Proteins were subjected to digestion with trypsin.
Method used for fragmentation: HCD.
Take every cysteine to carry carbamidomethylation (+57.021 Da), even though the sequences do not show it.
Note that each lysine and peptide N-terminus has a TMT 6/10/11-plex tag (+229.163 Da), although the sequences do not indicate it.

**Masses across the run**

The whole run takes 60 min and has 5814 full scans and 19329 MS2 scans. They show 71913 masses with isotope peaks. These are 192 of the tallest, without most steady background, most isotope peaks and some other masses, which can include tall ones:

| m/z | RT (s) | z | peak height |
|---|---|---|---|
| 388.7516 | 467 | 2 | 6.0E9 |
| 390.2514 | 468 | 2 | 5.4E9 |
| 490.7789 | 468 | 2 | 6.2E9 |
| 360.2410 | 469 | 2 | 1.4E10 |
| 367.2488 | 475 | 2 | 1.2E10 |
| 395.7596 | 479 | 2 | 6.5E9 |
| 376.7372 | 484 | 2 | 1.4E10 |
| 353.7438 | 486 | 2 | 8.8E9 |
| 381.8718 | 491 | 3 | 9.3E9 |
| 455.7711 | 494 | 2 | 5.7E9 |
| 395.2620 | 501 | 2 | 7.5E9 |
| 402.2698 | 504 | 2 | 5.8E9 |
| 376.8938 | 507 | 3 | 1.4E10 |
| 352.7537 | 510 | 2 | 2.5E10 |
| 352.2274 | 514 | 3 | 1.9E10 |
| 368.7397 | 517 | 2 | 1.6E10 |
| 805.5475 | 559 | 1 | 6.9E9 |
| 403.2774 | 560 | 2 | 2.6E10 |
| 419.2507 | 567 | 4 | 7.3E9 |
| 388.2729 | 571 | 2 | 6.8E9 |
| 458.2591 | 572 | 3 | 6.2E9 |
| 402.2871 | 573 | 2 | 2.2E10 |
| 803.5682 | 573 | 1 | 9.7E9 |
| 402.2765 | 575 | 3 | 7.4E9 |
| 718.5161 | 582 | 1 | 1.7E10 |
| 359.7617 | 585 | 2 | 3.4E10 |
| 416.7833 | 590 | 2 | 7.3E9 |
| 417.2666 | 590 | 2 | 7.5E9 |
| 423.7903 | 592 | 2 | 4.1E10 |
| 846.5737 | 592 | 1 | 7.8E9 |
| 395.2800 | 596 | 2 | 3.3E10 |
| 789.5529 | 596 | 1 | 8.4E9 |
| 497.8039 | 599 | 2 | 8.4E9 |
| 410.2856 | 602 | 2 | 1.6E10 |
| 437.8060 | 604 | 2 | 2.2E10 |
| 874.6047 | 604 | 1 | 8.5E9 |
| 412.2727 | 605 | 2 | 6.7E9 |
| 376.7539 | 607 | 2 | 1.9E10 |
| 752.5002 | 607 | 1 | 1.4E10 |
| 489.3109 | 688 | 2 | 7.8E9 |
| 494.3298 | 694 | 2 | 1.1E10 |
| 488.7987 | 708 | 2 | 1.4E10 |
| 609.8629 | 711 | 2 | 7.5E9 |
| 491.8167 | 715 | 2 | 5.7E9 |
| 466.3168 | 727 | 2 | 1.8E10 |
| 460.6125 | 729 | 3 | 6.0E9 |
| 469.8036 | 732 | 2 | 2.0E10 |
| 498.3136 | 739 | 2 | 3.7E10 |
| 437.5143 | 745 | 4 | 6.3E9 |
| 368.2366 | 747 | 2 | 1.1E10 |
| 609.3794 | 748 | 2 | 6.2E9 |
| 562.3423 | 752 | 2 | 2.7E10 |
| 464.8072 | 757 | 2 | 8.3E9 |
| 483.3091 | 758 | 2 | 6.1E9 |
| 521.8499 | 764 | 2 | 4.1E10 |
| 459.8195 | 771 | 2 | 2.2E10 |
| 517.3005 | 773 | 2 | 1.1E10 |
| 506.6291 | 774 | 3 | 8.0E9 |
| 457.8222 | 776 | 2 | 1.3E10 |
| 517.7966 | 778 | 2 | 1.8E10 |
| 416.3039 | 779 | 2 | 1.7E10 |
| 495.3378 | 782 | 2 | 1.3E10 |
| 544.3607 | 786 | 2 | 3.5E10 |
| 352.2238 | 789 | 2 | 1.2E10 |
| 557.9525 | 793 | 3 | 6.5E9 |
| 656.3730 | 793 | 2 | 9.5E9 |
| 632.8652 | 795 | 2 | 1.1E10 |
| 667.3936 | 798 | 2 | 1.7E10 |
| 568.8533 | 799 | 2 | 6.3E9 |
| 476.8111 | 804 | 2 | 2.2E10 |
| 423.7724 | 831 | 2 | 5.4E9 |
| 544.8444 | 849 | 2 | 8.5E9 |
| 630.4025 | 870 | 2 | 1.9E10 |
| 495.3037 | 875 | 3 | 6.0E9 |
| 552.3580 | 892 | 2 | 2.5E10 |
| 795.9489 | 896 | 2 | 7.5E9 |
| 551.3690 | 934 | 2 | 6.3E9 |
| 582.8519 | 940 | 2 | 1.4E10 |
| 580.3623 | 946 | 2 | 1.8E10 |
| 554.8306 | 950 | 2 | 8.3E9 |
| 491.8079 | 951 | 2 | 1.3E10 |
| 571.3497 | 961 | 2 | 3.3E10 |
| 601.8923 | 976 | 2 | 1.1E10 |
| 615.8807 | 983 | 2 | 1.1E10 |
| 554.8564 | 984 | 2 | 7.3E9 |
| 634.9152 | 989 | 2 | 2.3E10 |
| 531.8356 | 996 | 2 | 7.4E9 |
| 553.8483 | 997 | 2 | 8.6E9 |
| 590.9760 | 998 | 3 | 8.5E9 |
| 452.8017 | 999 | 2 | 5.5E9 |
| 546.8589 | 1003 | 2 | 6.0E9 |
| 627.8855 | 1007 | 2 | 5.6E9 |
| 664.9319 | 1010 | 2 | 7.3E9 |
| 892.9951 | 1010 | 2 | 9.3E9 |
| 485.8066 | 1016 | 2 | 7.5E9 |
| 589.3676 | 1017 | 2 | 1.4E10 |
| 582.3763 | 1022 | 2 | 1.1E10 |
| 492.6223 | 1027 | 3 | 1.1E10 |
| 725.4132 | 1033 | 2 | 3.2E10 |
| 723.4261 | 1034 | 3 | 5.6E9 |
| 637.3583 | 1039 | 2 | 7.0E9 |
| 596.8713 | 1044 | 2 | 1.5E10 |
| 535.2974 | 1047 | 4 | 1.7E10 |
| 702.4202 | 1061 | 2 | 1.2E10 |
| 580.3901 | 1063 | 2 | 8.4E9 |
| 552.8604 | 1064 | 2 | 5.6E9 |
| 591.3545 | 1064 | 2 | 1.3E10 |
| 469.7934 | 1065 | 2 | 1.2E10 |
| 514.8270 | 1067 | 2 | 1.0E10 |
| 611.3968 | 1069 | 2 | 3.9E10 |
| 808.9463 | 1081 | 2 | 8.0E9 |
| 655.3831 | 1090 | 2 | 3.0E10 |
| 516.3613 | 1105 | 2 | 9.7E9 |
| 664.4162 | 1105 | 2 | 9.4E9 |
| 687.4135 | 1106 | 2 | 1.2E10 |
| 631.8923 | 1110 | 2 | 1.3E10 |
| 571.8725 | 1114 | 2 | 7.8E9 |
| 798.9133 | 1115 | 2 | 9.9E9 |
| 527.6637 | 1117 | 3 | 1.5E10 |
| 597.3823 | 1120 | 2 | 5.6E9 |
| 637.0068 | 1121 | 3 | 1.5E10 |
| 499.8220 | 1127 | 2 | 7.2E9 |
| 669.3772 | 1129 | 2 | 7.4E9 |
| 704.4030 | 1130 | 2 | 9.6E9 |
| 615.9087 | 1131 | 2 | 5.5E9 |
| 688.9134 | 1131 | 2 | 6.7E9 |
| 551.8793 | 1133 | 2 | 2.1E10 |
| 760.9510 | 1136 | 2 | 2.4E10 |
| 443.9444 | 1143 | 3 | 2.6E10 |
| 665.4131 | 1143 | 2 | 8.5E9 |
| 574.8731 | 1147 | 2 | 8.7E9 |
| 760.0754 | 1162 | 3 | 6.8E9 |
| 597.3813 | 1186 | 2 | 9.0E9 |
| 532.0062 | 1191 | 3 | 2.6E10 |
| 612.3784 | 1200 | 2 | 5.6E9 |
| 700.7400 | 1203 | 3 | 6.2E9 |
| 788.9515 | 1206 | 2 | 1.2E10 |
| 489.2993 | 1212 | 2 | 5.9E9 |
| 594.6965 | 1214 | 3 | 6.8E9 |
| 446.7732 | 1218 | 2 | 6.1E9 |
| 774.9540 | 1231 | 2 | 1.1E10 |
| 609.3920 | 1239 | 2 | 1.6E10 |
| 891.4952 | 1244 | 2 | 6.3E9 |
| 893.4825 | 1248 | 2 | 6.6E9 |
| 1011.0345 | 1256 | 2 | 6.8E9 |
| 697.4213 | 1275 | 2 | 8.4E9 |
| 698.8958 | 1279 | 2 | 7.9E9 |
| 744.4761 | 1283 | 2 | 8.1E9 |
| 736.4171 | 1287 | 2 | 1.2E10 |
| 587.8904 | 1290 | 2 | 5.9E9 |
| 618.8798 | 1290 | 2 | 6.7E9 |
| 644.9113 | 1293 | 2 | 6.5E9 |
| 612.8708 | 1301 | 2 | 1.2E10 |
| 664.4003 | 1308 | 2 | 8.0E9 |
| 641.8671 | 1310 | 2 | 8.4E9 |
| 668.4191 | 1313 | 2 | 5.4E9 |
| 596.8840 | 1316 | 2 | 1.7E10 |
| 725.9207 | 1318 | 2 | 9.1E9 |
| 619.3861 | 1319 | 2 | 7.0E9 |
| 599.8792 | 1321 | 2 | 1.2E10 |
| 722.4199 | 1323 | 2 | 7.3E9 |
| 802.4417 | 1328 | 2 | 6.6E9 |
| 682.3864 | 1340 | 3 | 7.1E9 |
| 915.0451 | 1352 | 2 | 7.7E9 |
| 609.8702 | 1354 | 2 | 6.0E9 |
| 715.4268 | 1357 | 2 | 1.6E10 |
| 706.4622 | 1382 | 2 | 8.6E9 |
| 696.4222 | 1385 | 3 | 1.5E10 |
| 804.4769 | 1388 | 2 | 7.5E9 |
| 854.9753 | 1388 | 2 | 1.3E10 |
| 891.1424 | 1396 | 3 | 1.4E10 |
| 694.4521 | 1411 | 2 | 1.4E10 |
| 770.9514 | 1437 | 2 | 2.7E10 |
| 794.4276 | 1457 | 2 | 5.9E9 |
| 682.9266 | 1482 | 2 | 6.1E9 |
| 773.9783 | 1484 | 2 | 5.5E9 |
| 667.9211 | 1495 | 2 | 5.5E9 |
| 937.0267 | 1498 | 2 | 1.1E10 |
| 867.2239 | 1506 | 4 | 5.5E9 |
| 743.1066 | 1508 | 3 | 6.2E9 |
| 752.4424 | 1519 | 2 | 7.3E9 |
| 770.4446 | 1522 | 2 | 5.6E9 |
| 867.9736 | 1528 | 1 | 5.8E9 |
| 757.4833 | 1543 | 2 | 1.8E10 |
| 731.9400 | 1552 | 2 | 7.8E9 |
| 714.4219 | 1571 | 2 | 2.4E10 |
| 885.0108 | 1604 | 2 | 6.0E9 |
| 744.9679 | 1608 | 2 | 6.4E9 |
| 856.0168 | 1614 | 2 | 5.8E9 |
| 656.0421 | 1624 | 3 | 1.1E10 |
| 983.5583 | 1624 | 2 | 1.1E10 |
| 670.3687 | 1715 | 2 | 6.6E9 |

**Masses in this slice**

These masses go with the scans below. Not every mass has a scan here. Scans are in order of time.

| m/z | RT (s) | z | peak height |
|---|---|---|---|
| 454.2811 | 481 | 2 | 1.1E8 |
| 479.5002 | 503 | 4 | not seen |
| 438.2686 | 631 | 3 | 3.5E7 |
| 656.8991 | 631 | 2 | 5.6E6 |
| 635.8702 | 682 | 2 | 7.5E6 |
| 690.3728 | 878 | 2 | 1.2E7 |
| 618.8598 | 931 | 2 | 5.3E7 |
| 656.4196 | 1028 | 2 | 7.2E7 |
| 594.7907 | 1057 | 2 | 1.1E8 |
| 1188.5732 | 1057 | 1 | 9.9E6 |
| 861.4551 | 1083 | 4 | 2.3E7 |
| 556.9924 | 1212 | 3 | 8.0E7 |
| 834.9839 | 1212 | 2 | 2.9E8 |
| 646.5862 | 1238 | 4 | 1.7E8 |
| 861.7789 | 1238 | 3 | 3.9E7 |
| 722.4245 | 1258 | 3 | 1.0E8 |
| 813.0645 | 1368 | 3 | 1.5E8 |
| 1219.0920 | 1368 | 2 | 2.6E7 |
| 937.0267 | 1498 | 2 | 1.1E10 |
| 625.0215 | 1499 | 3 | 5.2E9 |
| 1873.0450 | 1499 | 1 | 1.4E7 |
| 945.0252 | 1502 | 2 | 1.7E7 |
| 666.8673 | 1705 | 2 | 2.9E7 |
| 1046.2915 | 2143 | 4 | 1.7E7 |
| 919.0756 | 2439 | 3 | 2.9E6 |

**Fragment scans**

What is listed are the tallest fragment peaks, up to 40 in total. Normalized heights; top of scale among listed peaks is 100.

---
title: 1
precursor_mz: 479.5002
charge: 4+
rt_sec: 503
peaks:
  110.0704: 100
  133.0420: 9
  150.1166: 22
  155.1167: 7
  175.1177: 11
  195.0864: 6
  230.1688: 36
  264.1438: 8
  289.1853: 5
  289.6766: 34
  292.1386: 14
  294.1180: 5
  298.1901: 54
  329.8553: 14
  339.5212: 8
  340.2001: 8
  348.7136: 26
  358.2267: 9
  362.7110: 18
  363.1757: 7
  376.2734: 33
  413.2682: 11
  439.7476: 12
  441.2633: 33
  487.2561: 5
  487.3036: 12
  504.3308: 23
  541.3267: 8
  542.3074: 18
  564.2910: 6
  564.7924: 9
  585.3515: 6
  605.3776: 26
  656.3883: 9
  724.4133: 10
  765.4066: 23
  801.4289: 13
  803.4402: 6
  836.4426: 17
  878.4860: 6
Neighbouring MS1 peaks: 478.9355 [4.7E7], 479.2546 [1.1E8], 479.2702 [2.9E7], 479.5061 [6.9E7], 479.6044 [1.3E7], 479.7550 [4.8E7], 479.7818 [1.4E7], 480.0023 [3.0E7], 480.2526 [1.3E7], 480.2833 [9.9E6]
Labelled peaks: 376.2734: y1 +K, 504.3308: y2 +Q, 605.3776: y3 +T, 765.4066: y4 +C, 836.4426: y5 +A, 487.2561: y6++ +H, 564.2910: y8++ +PG, 441.2633: b2 +PN, 487.3036: y2-NH3, 724.4133: b5-CH4SO, 878.4860: b7-CH4SO, 413.2682: a2, 195.0864: int(GH), 292.1386: int(PGH), 363.1757: int(PGHA), 110.0704: imm H, 133.0420: imm C(cam), 230.1688: whole tag
Interpretation: PNM[+15.9949]VTPGHACTQK
Assignment confidence: 0.80
Close rivals: PNMVTP[+15.9949]GHACTQK (prob. 0.15)
The fragments leave the site open.

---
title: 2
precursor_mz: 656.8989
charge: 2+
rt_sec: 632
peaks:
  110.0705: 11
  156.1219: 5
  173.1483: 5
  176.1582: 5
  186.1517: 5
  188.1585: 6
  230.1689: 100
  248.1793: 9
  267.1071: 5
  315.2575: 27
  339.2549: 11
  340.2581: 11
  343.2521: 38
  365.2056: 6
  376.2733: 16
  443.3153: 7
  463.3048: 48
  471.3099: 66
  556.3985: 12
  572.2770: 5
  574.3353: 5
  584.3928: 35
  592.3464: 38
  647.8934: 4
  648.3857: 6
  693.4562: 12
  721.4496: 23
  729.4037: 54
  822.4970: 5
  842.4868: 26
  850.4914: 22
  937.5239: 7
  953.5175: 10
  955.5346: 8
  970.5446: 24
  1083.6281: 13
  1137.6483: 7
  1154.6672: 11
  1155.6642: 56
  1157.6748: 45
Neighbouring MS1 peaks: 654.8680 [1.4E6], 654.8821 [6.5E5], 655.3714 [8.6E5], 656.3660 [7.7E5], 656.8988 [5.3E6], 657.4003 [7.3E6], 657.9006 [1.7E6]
Labelled peaks: 376.2733: y1 +K, 463.3048: y2 +S, 592.3464: y3 +E, 729.4037: y4 +H, 365.2056: y4++, 842.4868: y5 +L, 970.5446: y6 +Q, 343.2521: b1 +I, 471.3099: b2 +Q, 584.3928: b3 +L, 721.4496: b4 +H, 850.4914: b5 +E, 937.5239: b6 +S, 574.3353: y3-H2O, 953.5175: y6-NH3, 315.2575: a1, 443.3153: a2, 556.3985: a3, 693.4562: a4, 822.4970: a5, 647.8934: precursor-H2O++, 648.3857: precursor-NH3++, 267.1071: int(HE), 110.0705: imm H, 230.1689: whole tag
Interpretation: IQLHESK
Assignment confidence: 0.99

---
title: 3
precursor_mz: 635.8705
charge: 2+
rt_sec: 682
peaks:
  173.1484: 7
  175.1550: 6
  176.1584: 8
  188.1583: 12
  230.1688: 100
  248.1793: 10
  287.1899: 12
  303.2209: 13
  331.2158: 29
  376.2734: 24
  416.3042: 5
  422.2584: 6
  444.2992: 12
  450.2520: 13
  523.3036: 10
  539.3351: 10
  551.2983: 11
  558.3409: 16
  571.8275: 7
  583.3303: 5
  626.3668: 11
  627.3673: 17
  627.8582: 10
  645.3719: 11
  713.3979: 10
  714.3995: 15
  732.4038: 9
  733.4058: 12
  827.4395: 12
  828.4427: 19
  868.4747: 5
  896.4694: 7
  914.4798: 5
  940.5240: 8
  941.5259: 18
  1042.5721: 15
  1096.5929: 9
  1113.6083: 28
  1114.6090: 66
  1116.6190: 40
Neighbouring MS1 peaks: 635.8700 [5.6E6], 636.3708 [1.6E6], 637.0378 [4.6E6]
Labelled peaks: 376.2734: y1 +K, 539.3351: y2 +Y, 626.3668: y3 +S, 713.3979: y4 +S, 827.4395: y5 +N, 940.5240: y6 +L, 331.2158: b1 +T, 444.2992: b2 +L, 558.3409: b3 +N, 645.3719: b4 +S, 732.4038: b5 +S, 714.3995: b5-H2O, 303.2209: a1, 416.3042: a2, 230.1688: whole tag
Interpretation: TLNSSYK
Assignment confidence: 0.99

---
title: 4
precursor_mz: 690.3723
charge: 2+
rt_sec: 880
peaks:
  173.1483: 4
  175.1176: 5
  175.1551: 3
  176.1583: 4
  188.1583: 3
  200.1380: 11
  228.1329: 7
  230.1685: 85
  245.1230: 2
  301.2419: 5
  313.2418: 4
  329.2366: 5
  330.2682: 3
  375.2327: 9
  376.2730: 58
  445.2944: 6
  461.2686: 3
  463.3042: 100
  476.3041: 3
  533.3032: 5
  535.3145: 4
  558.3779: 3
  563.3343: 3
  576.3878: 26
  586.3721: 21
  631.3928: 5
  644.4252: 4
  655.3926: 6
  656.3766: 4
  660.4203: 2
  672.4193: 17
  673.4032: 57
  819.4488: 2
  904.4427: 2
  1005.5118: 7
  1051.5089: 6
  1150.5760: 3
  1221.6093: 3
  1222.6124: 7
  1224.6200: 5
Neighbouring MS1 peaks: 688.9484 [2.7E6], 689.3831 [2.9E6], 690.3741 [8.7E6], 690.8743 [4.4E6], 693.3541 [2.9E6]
Labelled peaks: 175.1176: y1 +R, 375.2327: y3 +LS, 904.4427: y8, 1051.5089: y9 +F, 329.2366: b1 +V, 476.3041: b2 +F, 563.3343: b3 +S, 819.4488: b5 +QQ, 1005.5118: b7 +AD, 245.1230: y2-NH3, 301.2419: a1, 230.1685: whole tag
Interpretation: VFSQQADLSR
Assignment confidence: 0.90

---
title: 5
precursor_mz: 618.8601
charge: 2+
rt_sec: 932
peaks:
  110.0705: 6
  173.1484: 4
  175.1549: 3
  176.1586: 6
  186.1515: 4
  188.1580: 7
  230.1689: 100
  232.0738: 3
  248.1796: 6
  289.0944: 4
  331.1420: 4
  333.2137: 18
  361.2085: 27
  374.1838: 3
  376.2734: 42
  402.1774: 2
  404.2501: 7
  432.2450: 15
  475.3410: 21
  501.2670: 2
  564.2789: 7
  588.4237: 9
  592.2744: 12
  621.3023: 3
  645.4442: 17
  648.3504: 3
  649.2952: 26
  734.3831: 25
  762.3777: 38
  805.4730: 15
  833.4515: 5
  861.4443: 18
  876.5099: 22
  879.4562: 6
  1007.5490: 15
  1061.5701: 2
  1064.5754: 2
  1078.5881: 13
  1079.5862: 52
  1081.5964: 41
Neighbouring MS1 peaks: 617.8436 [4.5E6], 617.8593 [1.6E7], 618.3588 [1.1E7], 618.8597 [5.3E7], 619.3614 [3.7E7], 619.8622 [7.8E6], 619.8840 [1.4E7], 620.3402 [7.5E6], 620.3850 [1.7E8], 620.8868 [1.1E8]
Labelled peaks: 376.2734: y1 +K, 475.3410: y2 +V, 588.4237: y3 +L, 645.4442: y4 +G, 805.4730: y5 +C, 876.5099: y6 +A, 361.2085: b1 +M, 432.2450: b2 +A, 592.2744: b3 +C, 649.2952: b4 +G, 762.3777: b5 +L, 861.4443: b6 +V, 333.2137: a1, 404.2501: a2, 564.2789: a3, 621.3023: a4, 734.3831: a5, 833.4515: a6, 232.0738: int(AC), 289.0944: int(ACG), 331.1420: int(CGL), 402.1774: int(ACGL), 230.1689: whole tag
Interpretation: MACGLVK
Assignment confidence: 0.99

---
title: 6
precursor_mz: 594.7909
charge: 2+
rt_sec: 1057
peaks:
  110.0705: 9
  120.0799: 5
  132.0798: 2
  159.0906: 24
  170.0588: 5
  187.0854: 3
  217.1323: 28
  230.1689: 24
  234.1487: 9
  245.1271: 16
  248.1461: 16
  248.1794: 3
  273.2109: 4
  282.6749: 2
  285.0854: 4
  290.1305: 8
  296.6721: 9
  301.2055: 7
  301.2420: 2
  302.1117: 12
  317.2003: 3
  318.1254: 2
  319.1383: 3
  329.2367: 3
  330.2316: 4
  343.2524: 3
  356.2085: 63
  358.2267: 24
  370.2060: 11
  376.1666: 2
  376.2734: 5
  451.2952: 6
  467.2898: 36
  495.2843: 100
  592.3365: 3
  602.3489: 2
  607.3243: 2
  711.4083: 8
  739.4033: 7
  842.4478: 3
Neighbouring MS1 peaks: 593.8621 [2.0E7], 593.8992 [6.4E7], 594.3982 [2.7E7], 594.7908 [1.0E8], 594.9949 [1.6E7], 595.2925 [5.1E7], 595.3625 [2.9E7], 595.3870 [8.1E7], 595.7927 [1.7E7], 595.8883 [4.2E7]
Labelled peaks: 319.1383: y2 +WN, 301.2055: b1 +A, 358.2267: b2 +G, 495.2843: b3 +H, 592.3365: b4 +P, 296.6721: b4++, 739.4033: b5 +F, 370.2060: b5++, 302.1117: y2-NH3, 273.2109: a1, 330.2316: a2, 467.2898: a3, 711.4083: a5, 217.1323: int(PF-CO), 245.1271: int(PF), 290.1305: int(MW-CO), 318.1254: int(MW), 376.1666: int(PFM), 110.0705: imm H, 120.0799: imm F, 159.0906: imm W, 230.1689: whole tag
Interpretation: AGHPFMWN
Assignment confidence: 0.98

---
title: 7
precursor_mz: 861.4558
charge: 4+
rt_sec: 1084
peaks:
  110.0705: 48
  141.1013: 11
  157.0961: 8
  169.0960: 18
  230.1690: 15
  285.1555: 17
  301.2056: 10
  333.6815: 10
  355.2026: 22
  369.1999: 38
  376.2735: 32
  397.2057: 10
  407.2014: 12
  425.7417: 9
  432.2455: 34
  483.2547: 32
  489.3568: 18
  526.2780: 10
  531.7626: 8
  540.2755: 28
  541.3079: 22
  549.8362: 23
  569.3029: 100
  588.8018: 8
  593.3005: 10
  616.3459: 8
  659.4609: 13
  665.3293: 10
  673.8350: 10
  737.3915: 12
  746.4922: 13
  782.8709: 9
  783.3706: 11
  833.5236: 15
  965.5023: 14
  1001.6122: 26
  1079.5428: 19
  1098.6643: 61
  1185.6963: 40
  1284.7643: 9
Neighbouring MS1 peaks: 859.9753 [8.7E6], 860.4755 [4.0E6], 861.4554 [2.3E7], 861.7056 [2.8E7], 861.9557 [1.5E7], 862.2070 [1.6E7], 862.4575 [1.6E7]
Labelled peaks: 376.2735: y1 +K, 489.3568: y2 +I, 659.4609: y4 +GL, 746.4922: y5 +S, 833.5236: y6 +S, 1001.6122: y8 +PA, 1098.6643: y9 +P, 549.8362: y9++, 1185.6963: y10 +S, 1284.7643: y11 +V, 301.2056: b1 +A, 432.2455: b2 +M, 569.3029: b3 +H, 285.1555: b3++, 333.6815: b4++ +P, 737.3915: b5 +A, 369.1999: b5++, 425.7417: b6++ +L, 965.5023: b7 +D, 483.2547: b7++, 1079.5428: b8 +N, 540.2755: b8++, 588.8018: b9++ +P, 531.7626: b8-NH3++, 673.8350: b11-H2O++, 782.8709: b13-H2O++, 783.3706: b13-NH3++, 541.3079: a3, 141.1013: int(PA-CO), 169.0960: int(PA), 397.2057: int(PALD), 407.2014: int(PATH), 593.3005: int(PATHVS), 110.0705: imm H, 230.1690: whole tag
Interpretation: AMHPALDNPSTMSVAPATHVSPPASSGLIK
Assignment confidence: 0.99

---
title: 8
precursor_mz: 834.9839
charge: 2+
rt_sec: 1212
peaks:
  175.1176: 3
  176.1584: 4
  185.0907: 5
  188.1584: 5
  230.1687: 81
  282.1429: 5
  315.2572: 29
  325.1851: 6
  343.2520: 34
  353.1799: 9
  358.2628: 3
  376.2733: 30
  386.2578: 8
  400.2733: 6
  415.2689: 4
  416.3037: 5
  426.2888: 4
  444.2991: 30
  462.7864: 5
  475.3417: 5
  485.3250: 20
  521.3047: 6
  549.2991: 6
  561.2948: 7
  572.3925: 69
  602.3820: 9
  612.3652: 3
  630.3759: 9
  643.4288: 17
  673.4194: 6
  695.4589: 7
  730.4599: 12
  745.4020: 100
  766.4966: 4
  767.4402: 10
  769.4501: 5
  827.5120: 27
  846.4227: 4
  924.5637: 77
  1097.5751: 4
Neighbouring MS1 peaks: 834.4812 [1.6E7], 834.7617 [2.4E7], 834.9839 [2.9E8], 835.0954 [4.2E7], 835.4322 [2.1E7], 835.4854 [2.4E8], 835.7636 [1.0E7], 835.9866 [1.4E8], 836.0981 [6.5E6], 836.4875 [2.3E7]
Labelled peaks: 376.2733: y1 +K, 475.3417: y2 +V, 572.3925: y3 +P, 643.4288: y4 +A, 730.4599: y5 +S, 827.5120: y6 +P, 924.5637: y7 +P, 462.7864: y7++, 343.2520: b1 +I, 444.2991: b2 +T, 630.3759: b3 +W, 745.4020: b4 +D, 1097.5751: b8, 358.2628: y1-H2O, 426.2888: b2-H2O, 612.3652: b3-H2O, 315.2572: a1, 416.3037: a2, 602.3820: a3, 185.0907: int(PS), 282.1429: int(PPS), 353.1799: int(PPSA), 549.2991: int(PPSAPV), 230.1687: whole tag
Interpretation: ITWDPPSAPVK
Assignment confidence: 0.99

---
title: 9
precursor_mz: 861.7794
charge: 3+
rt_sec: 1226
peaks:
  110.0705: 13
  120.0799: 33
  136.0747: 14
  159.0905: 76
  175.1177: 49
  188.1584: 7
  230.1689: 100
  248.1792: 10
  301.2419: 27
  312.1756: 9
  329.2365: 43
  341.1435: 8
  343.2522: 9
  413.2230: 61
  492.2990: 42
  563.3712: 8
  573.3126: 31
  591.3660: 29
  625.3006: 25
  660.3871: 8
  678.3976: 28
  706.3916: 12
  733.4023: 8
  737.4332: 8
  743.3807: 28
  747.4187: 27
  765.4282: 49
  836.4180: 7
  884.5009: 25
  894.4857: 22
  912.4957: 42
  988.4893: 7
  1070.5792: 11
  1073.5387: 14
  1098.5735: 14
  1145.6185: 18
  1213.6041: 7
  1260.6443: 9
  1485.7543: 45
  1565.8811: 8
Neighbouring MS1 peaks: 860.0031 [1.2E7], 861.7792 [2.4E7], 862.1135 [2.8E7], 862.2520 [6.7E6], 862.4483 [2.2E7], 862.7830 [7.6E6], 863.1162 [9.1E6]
Labelled peaks: 175.1177: y1 +R, 312.1756: y2 +H, 413.2230: y3 +T, 625.3006: y5 +PD, 1145.6185: y7 +YK, 573.3126: y7++, 1260.6443: y8 +D, 1485.7543: y10 +PQ, 743.3807: y10++, 836.4180: y11++ +W, 329.2365: b1 +V, 492.2990: b2 +Y, 591.3660: b3 +V, 678.3976: b4 +S, 765.4282: b5 +S, 912.4957: b6 +F, 1098.5735: b7 +W, 660.3871: b4-H2O, 747.4187: b5-H2O, 894.4857: b6-H2O, 301.2419: a1, 563.3712: a3, 737.4332: a5, 884.5009: a6, 1070.5792: a7, 341.1435: int(PQD), 733.4023: int(DYKP), 110.0705: imm H, 120.0799: imm F, 136.0747: imm Y, 159.0905: imm W, 230.1689: whole tag
Interpretation: VYVSSFWPQDYKPDTHR
Assignment confidence: 0.99

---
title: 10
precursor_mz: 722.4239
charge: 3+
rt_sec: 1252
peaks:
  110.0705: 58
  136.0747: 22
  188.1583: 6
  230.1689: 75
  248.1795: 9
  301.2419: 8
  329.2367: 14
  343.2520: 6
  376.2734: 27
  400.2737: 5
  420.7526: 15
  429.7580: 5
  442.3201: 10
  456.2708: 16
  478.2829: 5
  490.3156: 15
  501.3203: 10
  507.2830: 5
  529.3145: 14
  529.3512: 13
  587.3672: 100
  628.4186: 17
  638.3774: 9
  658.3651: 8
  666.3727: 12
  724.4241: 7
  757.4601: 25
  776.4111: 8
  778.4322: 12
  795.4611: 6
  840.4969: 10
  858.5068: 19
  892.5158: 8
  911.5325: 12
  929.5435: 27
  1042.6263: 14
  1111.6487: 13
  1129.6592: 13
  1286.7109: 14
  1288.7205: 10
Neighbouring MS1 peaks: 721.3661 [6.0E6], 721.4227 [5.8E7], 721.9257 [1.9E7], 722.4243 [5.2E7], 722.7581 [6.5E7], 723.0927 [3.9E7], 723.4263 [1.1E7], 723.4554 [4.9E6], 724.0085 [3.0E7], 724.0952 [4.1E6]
Labelled peaks: 376.2734: y1 +K, 490.3156: y2 +N, 587.3672: y3 +P, 724.4241: y4 +H, 795.4611: y5 +A, 329.2367: b1 +V, 442.3201: b2 +L, 529.3512: b3 +S, 628.4186: b4 +V, 757.4601: b5 +E, 858.5068: b6 +T, 929.5435: b7 +A, 1042.6263: b8 +L, 1129.6592: b9 +S, 778.4322: y5-NH3, 840.4969: b6-H2O, 911.5325: b7-H2O, 1111.6487: b9-H2O, 301.2419: a1, 110.0705: imm H, 230.1689: whole tag
Interpretation: VLSVETALSIQAHPNK
Assignment confidence: 0.99

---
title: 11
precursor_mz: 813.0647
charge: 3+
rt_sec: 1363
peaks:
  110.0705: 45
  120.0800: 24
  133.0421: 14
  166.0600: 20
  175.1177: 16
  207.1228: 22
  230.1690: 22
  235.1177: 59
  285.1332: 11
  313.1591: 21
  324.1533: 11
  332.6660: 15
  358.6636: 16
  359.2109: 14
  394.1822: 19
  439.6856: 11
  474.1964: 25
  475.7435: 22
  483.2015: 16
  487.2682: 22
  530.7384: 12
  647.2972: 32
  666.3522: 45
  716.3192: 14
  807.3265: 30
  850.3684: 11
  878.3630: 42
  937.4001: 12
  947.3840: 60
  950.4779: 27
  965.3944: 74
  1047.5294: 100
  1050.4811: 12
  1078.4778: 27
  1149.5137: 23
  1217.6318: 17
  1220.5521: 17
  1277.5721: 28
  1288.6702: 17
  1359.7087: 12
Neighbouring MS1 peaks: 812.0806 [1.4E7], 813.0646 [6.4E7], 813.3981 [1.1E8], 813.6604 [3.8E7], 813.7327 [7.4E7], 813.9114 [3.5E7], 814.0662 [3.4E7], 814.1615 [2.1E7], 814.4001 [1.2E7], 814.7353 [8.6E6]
Labelled peaks: 175.1177: y1 +R, 666.3522: y6, 950.4779: y8 +HF, 475.7435: y8++, 1047.5294: y9 +P, 1217.6318: y11 +GL, 1288.6702: y12 +A, 1359.7087: y13 +A, 359.2109: b1 +E, 487.2682: b2 +Q, 647.2972: b3 +C, 807.3265: b4 +C, 878.3630: b5 +A, 965.3944: b6 +S, 1078.4778: b7 +L, 1149.5137: b8 +A, 1220.5521: b9 +A, 1277.5721: b10 +G, 947.3840: b6-H2O, 850.3684: a5, 937.4001: a6, 1050.4811: a7, 207.1228: int(PH-CO), 235.1177: int(PH), 285.1332: int(HF), 110.0705: imm H, 120.0800: imm F, 133.0421: imm C(cam), 230.1690: whole tag
Interpretation: EQCCASLAAGLPHFSSGLFR
Assignment confidence: 0.99

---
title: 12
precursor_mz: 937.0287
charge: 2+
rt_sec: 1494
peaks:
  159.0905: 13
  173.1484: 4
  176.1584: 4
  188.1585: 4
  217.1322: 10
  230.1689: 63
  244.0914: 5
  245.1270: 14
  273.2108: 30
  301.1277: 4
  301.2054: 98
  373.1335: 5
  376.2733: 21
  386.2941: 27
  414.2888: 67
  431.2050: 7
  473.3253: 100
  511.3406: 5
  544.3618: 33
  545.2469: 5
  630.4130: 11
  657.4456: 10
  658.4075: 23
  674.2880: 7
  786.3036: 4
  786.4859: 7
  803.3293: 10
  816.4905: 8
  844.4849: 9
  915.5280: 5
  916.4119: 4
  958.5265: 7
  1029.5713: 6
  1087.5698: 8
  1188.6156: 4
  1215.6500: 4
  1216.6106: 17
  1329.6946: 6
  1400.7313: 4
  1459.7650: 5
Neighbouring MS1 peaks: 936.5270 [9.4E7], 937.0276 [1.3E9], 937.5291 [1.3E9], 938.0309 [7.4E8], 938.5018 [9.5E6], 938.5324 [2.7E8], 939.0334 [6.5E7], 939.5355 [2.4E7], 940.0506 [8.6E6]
Labelled peaks: 376.2733: y1 +K, 473.3253: y2 +P, 544.3618: y3 +A, 657.4456: y4 +I, 786.4859: y5 +E, 915.5280: y6 +E, 1029.5713: y7 +N, 1215.6500: y8 +W, 1459.7650: y10 +PF, 301.2054: b1 +A, 414.2888: b2 +L, 511.3406: b3 +P, 658.4075: b4 +F, 844.4849: b5 +W, 958.5265: b6 +N, 1087.5698: b7 +E, 1216.6106: b8 +E, 1329.6946: b9 +I, 1400.7313: b10 +A, 273.2108: a1, 386.2941: a2, 630.4130: a4, 816.4905: a5, 1188.6156: a8, 217.1322: int(PF-CO), 244.0914: int(NE), 245.1270: int(PF), 301.1277: int(WN), 373.1335: int(NEE), 431.2050: int(PFW), 545.2469: int(PFWN), 674.2880: int(PFWNE), 803.3293: int(PFWNEE), 159.0905: imm W, 230.1689: whole tag
Interpretation: ALPFWNEEIAPK
Assignment confidence: 0.99

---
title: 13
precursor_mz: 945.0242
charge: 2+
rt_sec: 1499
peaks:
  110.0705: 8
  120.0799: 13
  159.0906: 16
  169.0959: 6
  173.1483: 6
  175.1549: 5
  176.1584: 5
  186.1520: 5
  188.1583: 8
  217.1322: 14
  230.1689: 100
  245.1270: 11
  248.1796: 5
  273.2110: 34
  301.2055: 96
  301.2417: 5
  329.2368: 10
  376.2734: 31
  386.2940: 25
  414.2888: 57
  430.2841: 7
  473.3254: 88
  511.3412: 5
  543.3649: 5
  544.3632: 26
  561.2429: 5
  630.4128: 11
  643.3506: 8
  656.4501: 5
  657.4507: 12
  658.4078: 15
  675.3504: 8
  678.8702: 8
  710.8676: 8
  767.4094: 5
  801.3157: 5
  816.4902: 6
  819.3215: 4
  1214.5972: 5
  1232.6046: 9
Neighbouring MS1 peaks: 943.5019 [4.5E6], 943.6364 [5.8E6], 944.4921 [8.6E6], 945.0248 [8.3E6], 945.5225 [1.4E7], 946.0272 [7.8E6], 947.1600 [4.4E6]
Against scan 12, the neutral mass is about 15.99 Da heavier. Recurring here: that scan's b1, b2, b3, b4, y1, y2, y3 and y4. Shifted by that mass: that scan's b8 to 1232.6046.
Labelled peaks: 376.2734: y1 +K, 473.3254: y2 +P, 544.3632: y3 +A, 657.4507: y4 +I, 301.2055: b1 +A, 414.2888: b2 +L, 511.3412: b3 +P, 658.4078: b4 +F, 1232.6046: b8, 1214.5972: b8-H2O, 273.2110: a1, 386.2940: a2, 630.4128: a4, 169.0959: int(AP), 217.1322: int(PF-CO), 245.1270: int(PF), 561.2429: int(PFW[+15.9949]N), 819.3215: int(PFW[+15.9949]NEE), 120.0799: imm F, 159.0906: imm W, 230.1689: whole tag
Interpretation: ALPFW[+15.9949]NEEIAPK
Assignment confidence: 0.70

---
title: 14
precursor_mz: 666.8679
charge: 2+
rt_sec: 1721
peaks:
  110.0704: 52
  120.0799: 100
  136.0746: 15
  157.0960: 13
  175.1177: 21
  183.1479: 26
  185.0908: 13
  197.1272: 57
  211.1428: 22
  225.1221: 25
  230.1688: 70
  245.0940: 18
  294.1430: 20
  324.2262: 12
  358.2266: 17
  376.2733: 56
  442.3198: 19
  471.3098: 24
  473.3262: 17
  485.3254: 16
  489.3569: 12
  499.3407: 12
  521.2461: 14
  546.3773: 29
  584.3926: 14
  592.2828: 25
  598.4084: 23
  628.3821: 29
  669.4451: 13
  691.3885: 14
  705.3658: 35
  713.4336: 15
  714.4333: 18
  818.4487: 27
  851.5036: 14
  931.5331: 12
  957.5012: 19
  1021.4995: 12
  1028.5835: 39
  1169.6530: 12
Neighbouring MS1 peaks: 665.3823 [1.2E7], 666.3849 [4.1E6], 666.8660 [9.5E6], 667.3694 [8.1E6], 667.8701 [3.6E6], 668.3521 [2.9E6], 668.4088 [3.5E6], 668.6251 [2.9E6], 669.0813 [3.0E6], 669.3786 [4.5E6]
Labelled peaks: no ion series assigned
Interpretation: no peptide assigned

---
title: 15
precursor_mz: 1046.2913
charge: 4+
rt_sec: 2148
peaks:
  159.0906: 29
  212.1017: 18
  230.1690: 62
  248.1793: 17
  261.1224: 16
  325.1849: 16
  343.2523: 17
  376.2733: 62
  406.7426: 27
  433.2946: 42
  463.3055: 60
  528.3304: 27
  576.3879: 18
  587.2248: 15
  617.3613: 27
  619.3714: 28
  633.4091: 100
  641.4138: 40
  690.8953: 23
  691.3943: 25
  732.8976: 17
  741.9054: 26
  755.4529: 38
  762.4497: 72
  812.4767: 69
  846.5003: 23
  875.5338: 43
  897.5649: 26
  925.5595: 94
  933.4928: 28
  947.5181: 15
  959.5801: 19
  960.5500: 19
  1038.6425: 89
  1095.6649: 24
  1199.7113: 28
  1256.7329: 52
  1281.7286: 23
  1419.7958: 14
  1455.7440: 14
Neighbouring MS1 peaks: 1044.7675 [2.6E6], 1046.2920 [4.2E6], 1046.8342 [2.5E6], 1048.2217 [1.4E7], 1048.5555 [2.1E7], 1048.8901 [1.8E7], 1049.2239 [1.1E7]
Labelled peaks: 376.2733: y1 +K, 463.3055: y2 +S, 576.3879: y3 +L, 633.4091: y4 +G, 762.4497: y5 +E, 875.5338: y6 +L, 1199.7113: y9 +PNL, 1256.7329: y10 +G, 1419.7958: y11 +Y, 343.2523: b1 +L, 528.3304: b3 +NA, 641.4138: b4 +L, 755.4529: b5 +N, 812.4767: b6 +G, 925.5595: b7 +L, 1038.6425: b8 +L, 1095.6649: b9 +G, 1281.7286: b11 +GE, 897.5649: a7, 212.1017: int(PN), 325.1849: int(PNL), 230.1690: whole tag
Interpretation: LNALNGLLGGENSLSCVSSELTDTSYGPNLLEGLSK as its M+1 isotope
Assignment confidence: 0.99

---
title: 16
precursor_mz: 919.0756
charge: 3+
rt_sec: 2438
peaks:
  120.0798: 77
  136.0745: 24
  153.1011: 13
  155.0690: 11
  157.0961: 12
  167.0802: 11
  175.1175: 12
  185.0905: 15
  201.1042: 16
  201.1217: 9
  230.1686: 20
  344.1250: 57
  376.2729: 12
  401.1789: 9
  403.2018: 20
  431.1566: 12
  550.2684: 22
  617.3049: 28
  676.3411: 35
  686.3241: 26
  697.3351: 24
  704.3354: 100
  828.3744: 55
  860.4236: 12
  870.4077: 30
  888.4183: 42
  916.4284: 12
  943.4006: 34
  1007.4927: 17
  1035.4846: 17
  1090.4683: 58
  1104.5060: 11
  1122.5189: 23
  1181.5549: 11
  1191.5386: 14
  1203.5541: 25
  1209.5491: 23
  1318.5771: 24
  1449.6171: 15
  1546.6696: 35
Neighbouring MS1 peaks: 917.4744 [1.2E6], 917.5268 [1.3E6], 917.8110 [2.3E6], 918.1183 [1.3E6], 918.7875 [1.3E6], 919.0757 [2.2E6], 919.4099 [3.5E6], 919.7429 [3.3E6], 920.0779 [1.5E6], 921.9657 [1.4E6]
Labelled peaks: 175.1175: y1 +R, 403.2018: y5, 550.2684: y6 +F, 697.3351: y7 +F, 828.3744: y8 +M, 943.4006: y9 +D, 1090.4683: y10 +F, 1203.5541: y11 +I, 1318.5771: y12 +D, 1449.6171: y13 +M, 1546.6696: y14 +P, 617.3049: b5, 704.3354: b6 +S, 888.4183: b8 +PS, 1035.4846: b9 +F, 1122.5189: b10 +S, 1209.5491: b11 +S, 686.3241: b6-H2O, 870.4077: b8-H2O, 1104.5060: b10-H2O, 1191.5386: b11-H2O, 676.3411: a6, 860.4236: a8, 1007.4927: a9, 1181.5549: a11, 157.0961: int(SP-CO), 167.0802: int(SP-H2O), 185.0905: int(SP), 344.1250: int(PMD), 431.1566: int(SPMD), 120.0798: imm F, 230.1686: whole tag
Interpretation: EGGSGSPSFSSPMDIFDMFFGGGGR
Assignment confidence: 0.99

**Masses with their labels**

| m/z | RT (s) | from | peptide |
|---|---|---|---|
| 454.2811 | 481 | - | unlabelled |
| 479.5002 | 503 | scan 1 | PNM[+15.9949]VTPGHACTQK (site uncertain) |
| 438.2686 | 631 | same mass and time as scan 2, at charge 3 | IQLHESK |
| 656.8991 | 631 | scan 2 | IQLHESK |
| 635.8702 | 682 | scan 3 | TLNSSYK |
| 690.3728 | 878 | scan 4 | VFSQQADLSR |
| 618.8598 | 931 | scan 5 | MACGLVK |
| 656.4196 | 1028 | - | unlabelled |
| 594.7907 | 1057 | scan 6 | AGHPFMWN |
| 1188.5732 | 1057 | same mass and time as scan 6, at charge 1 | AGHPFMWN |
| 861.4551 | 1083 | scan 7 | AMHPALDNPSTMSVAPATHVSPPASSGLIK |
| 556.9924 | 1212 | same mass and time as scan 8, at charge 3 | ITWDPPSAPVK |
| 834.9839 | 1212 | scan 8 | ITWDPPSAPVK |
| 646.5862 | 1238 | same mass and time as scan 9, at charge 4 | VYVSSFWPQDYKPDTHR |
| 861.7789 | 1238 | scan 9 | VYVSSFWPQDYKPDTHR |
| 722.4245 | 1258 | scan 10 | VLSVETALSIQAHPNK |
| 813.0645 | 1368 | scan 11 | EQCCASLAAGLPHFSSGLFR |
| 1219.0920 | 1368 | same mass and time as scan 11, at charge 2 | EQCCASLAAGLPHFSSGLFR |
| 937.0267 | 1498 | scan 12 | ALPFWNEEIAPK |
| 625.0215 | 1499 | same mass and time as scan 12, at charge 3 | ALPFWNEEIAPK |
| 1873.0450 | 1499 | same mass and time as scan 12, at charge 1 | ALPFWNEEIAPK |
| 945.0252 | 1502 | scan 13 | ALPFW[+15.9949]NEEIAPK (uncertain) |
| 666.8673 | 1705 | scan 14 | unlabelled |
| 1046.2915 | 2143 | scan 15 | LNALNGLLGGENSLSCVSSELTDTSYGPNLLEGLSK as its M+1 isotope |
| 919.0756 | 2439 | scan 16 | EGGSGSPSFSSPMDIFDMFFGGGGR |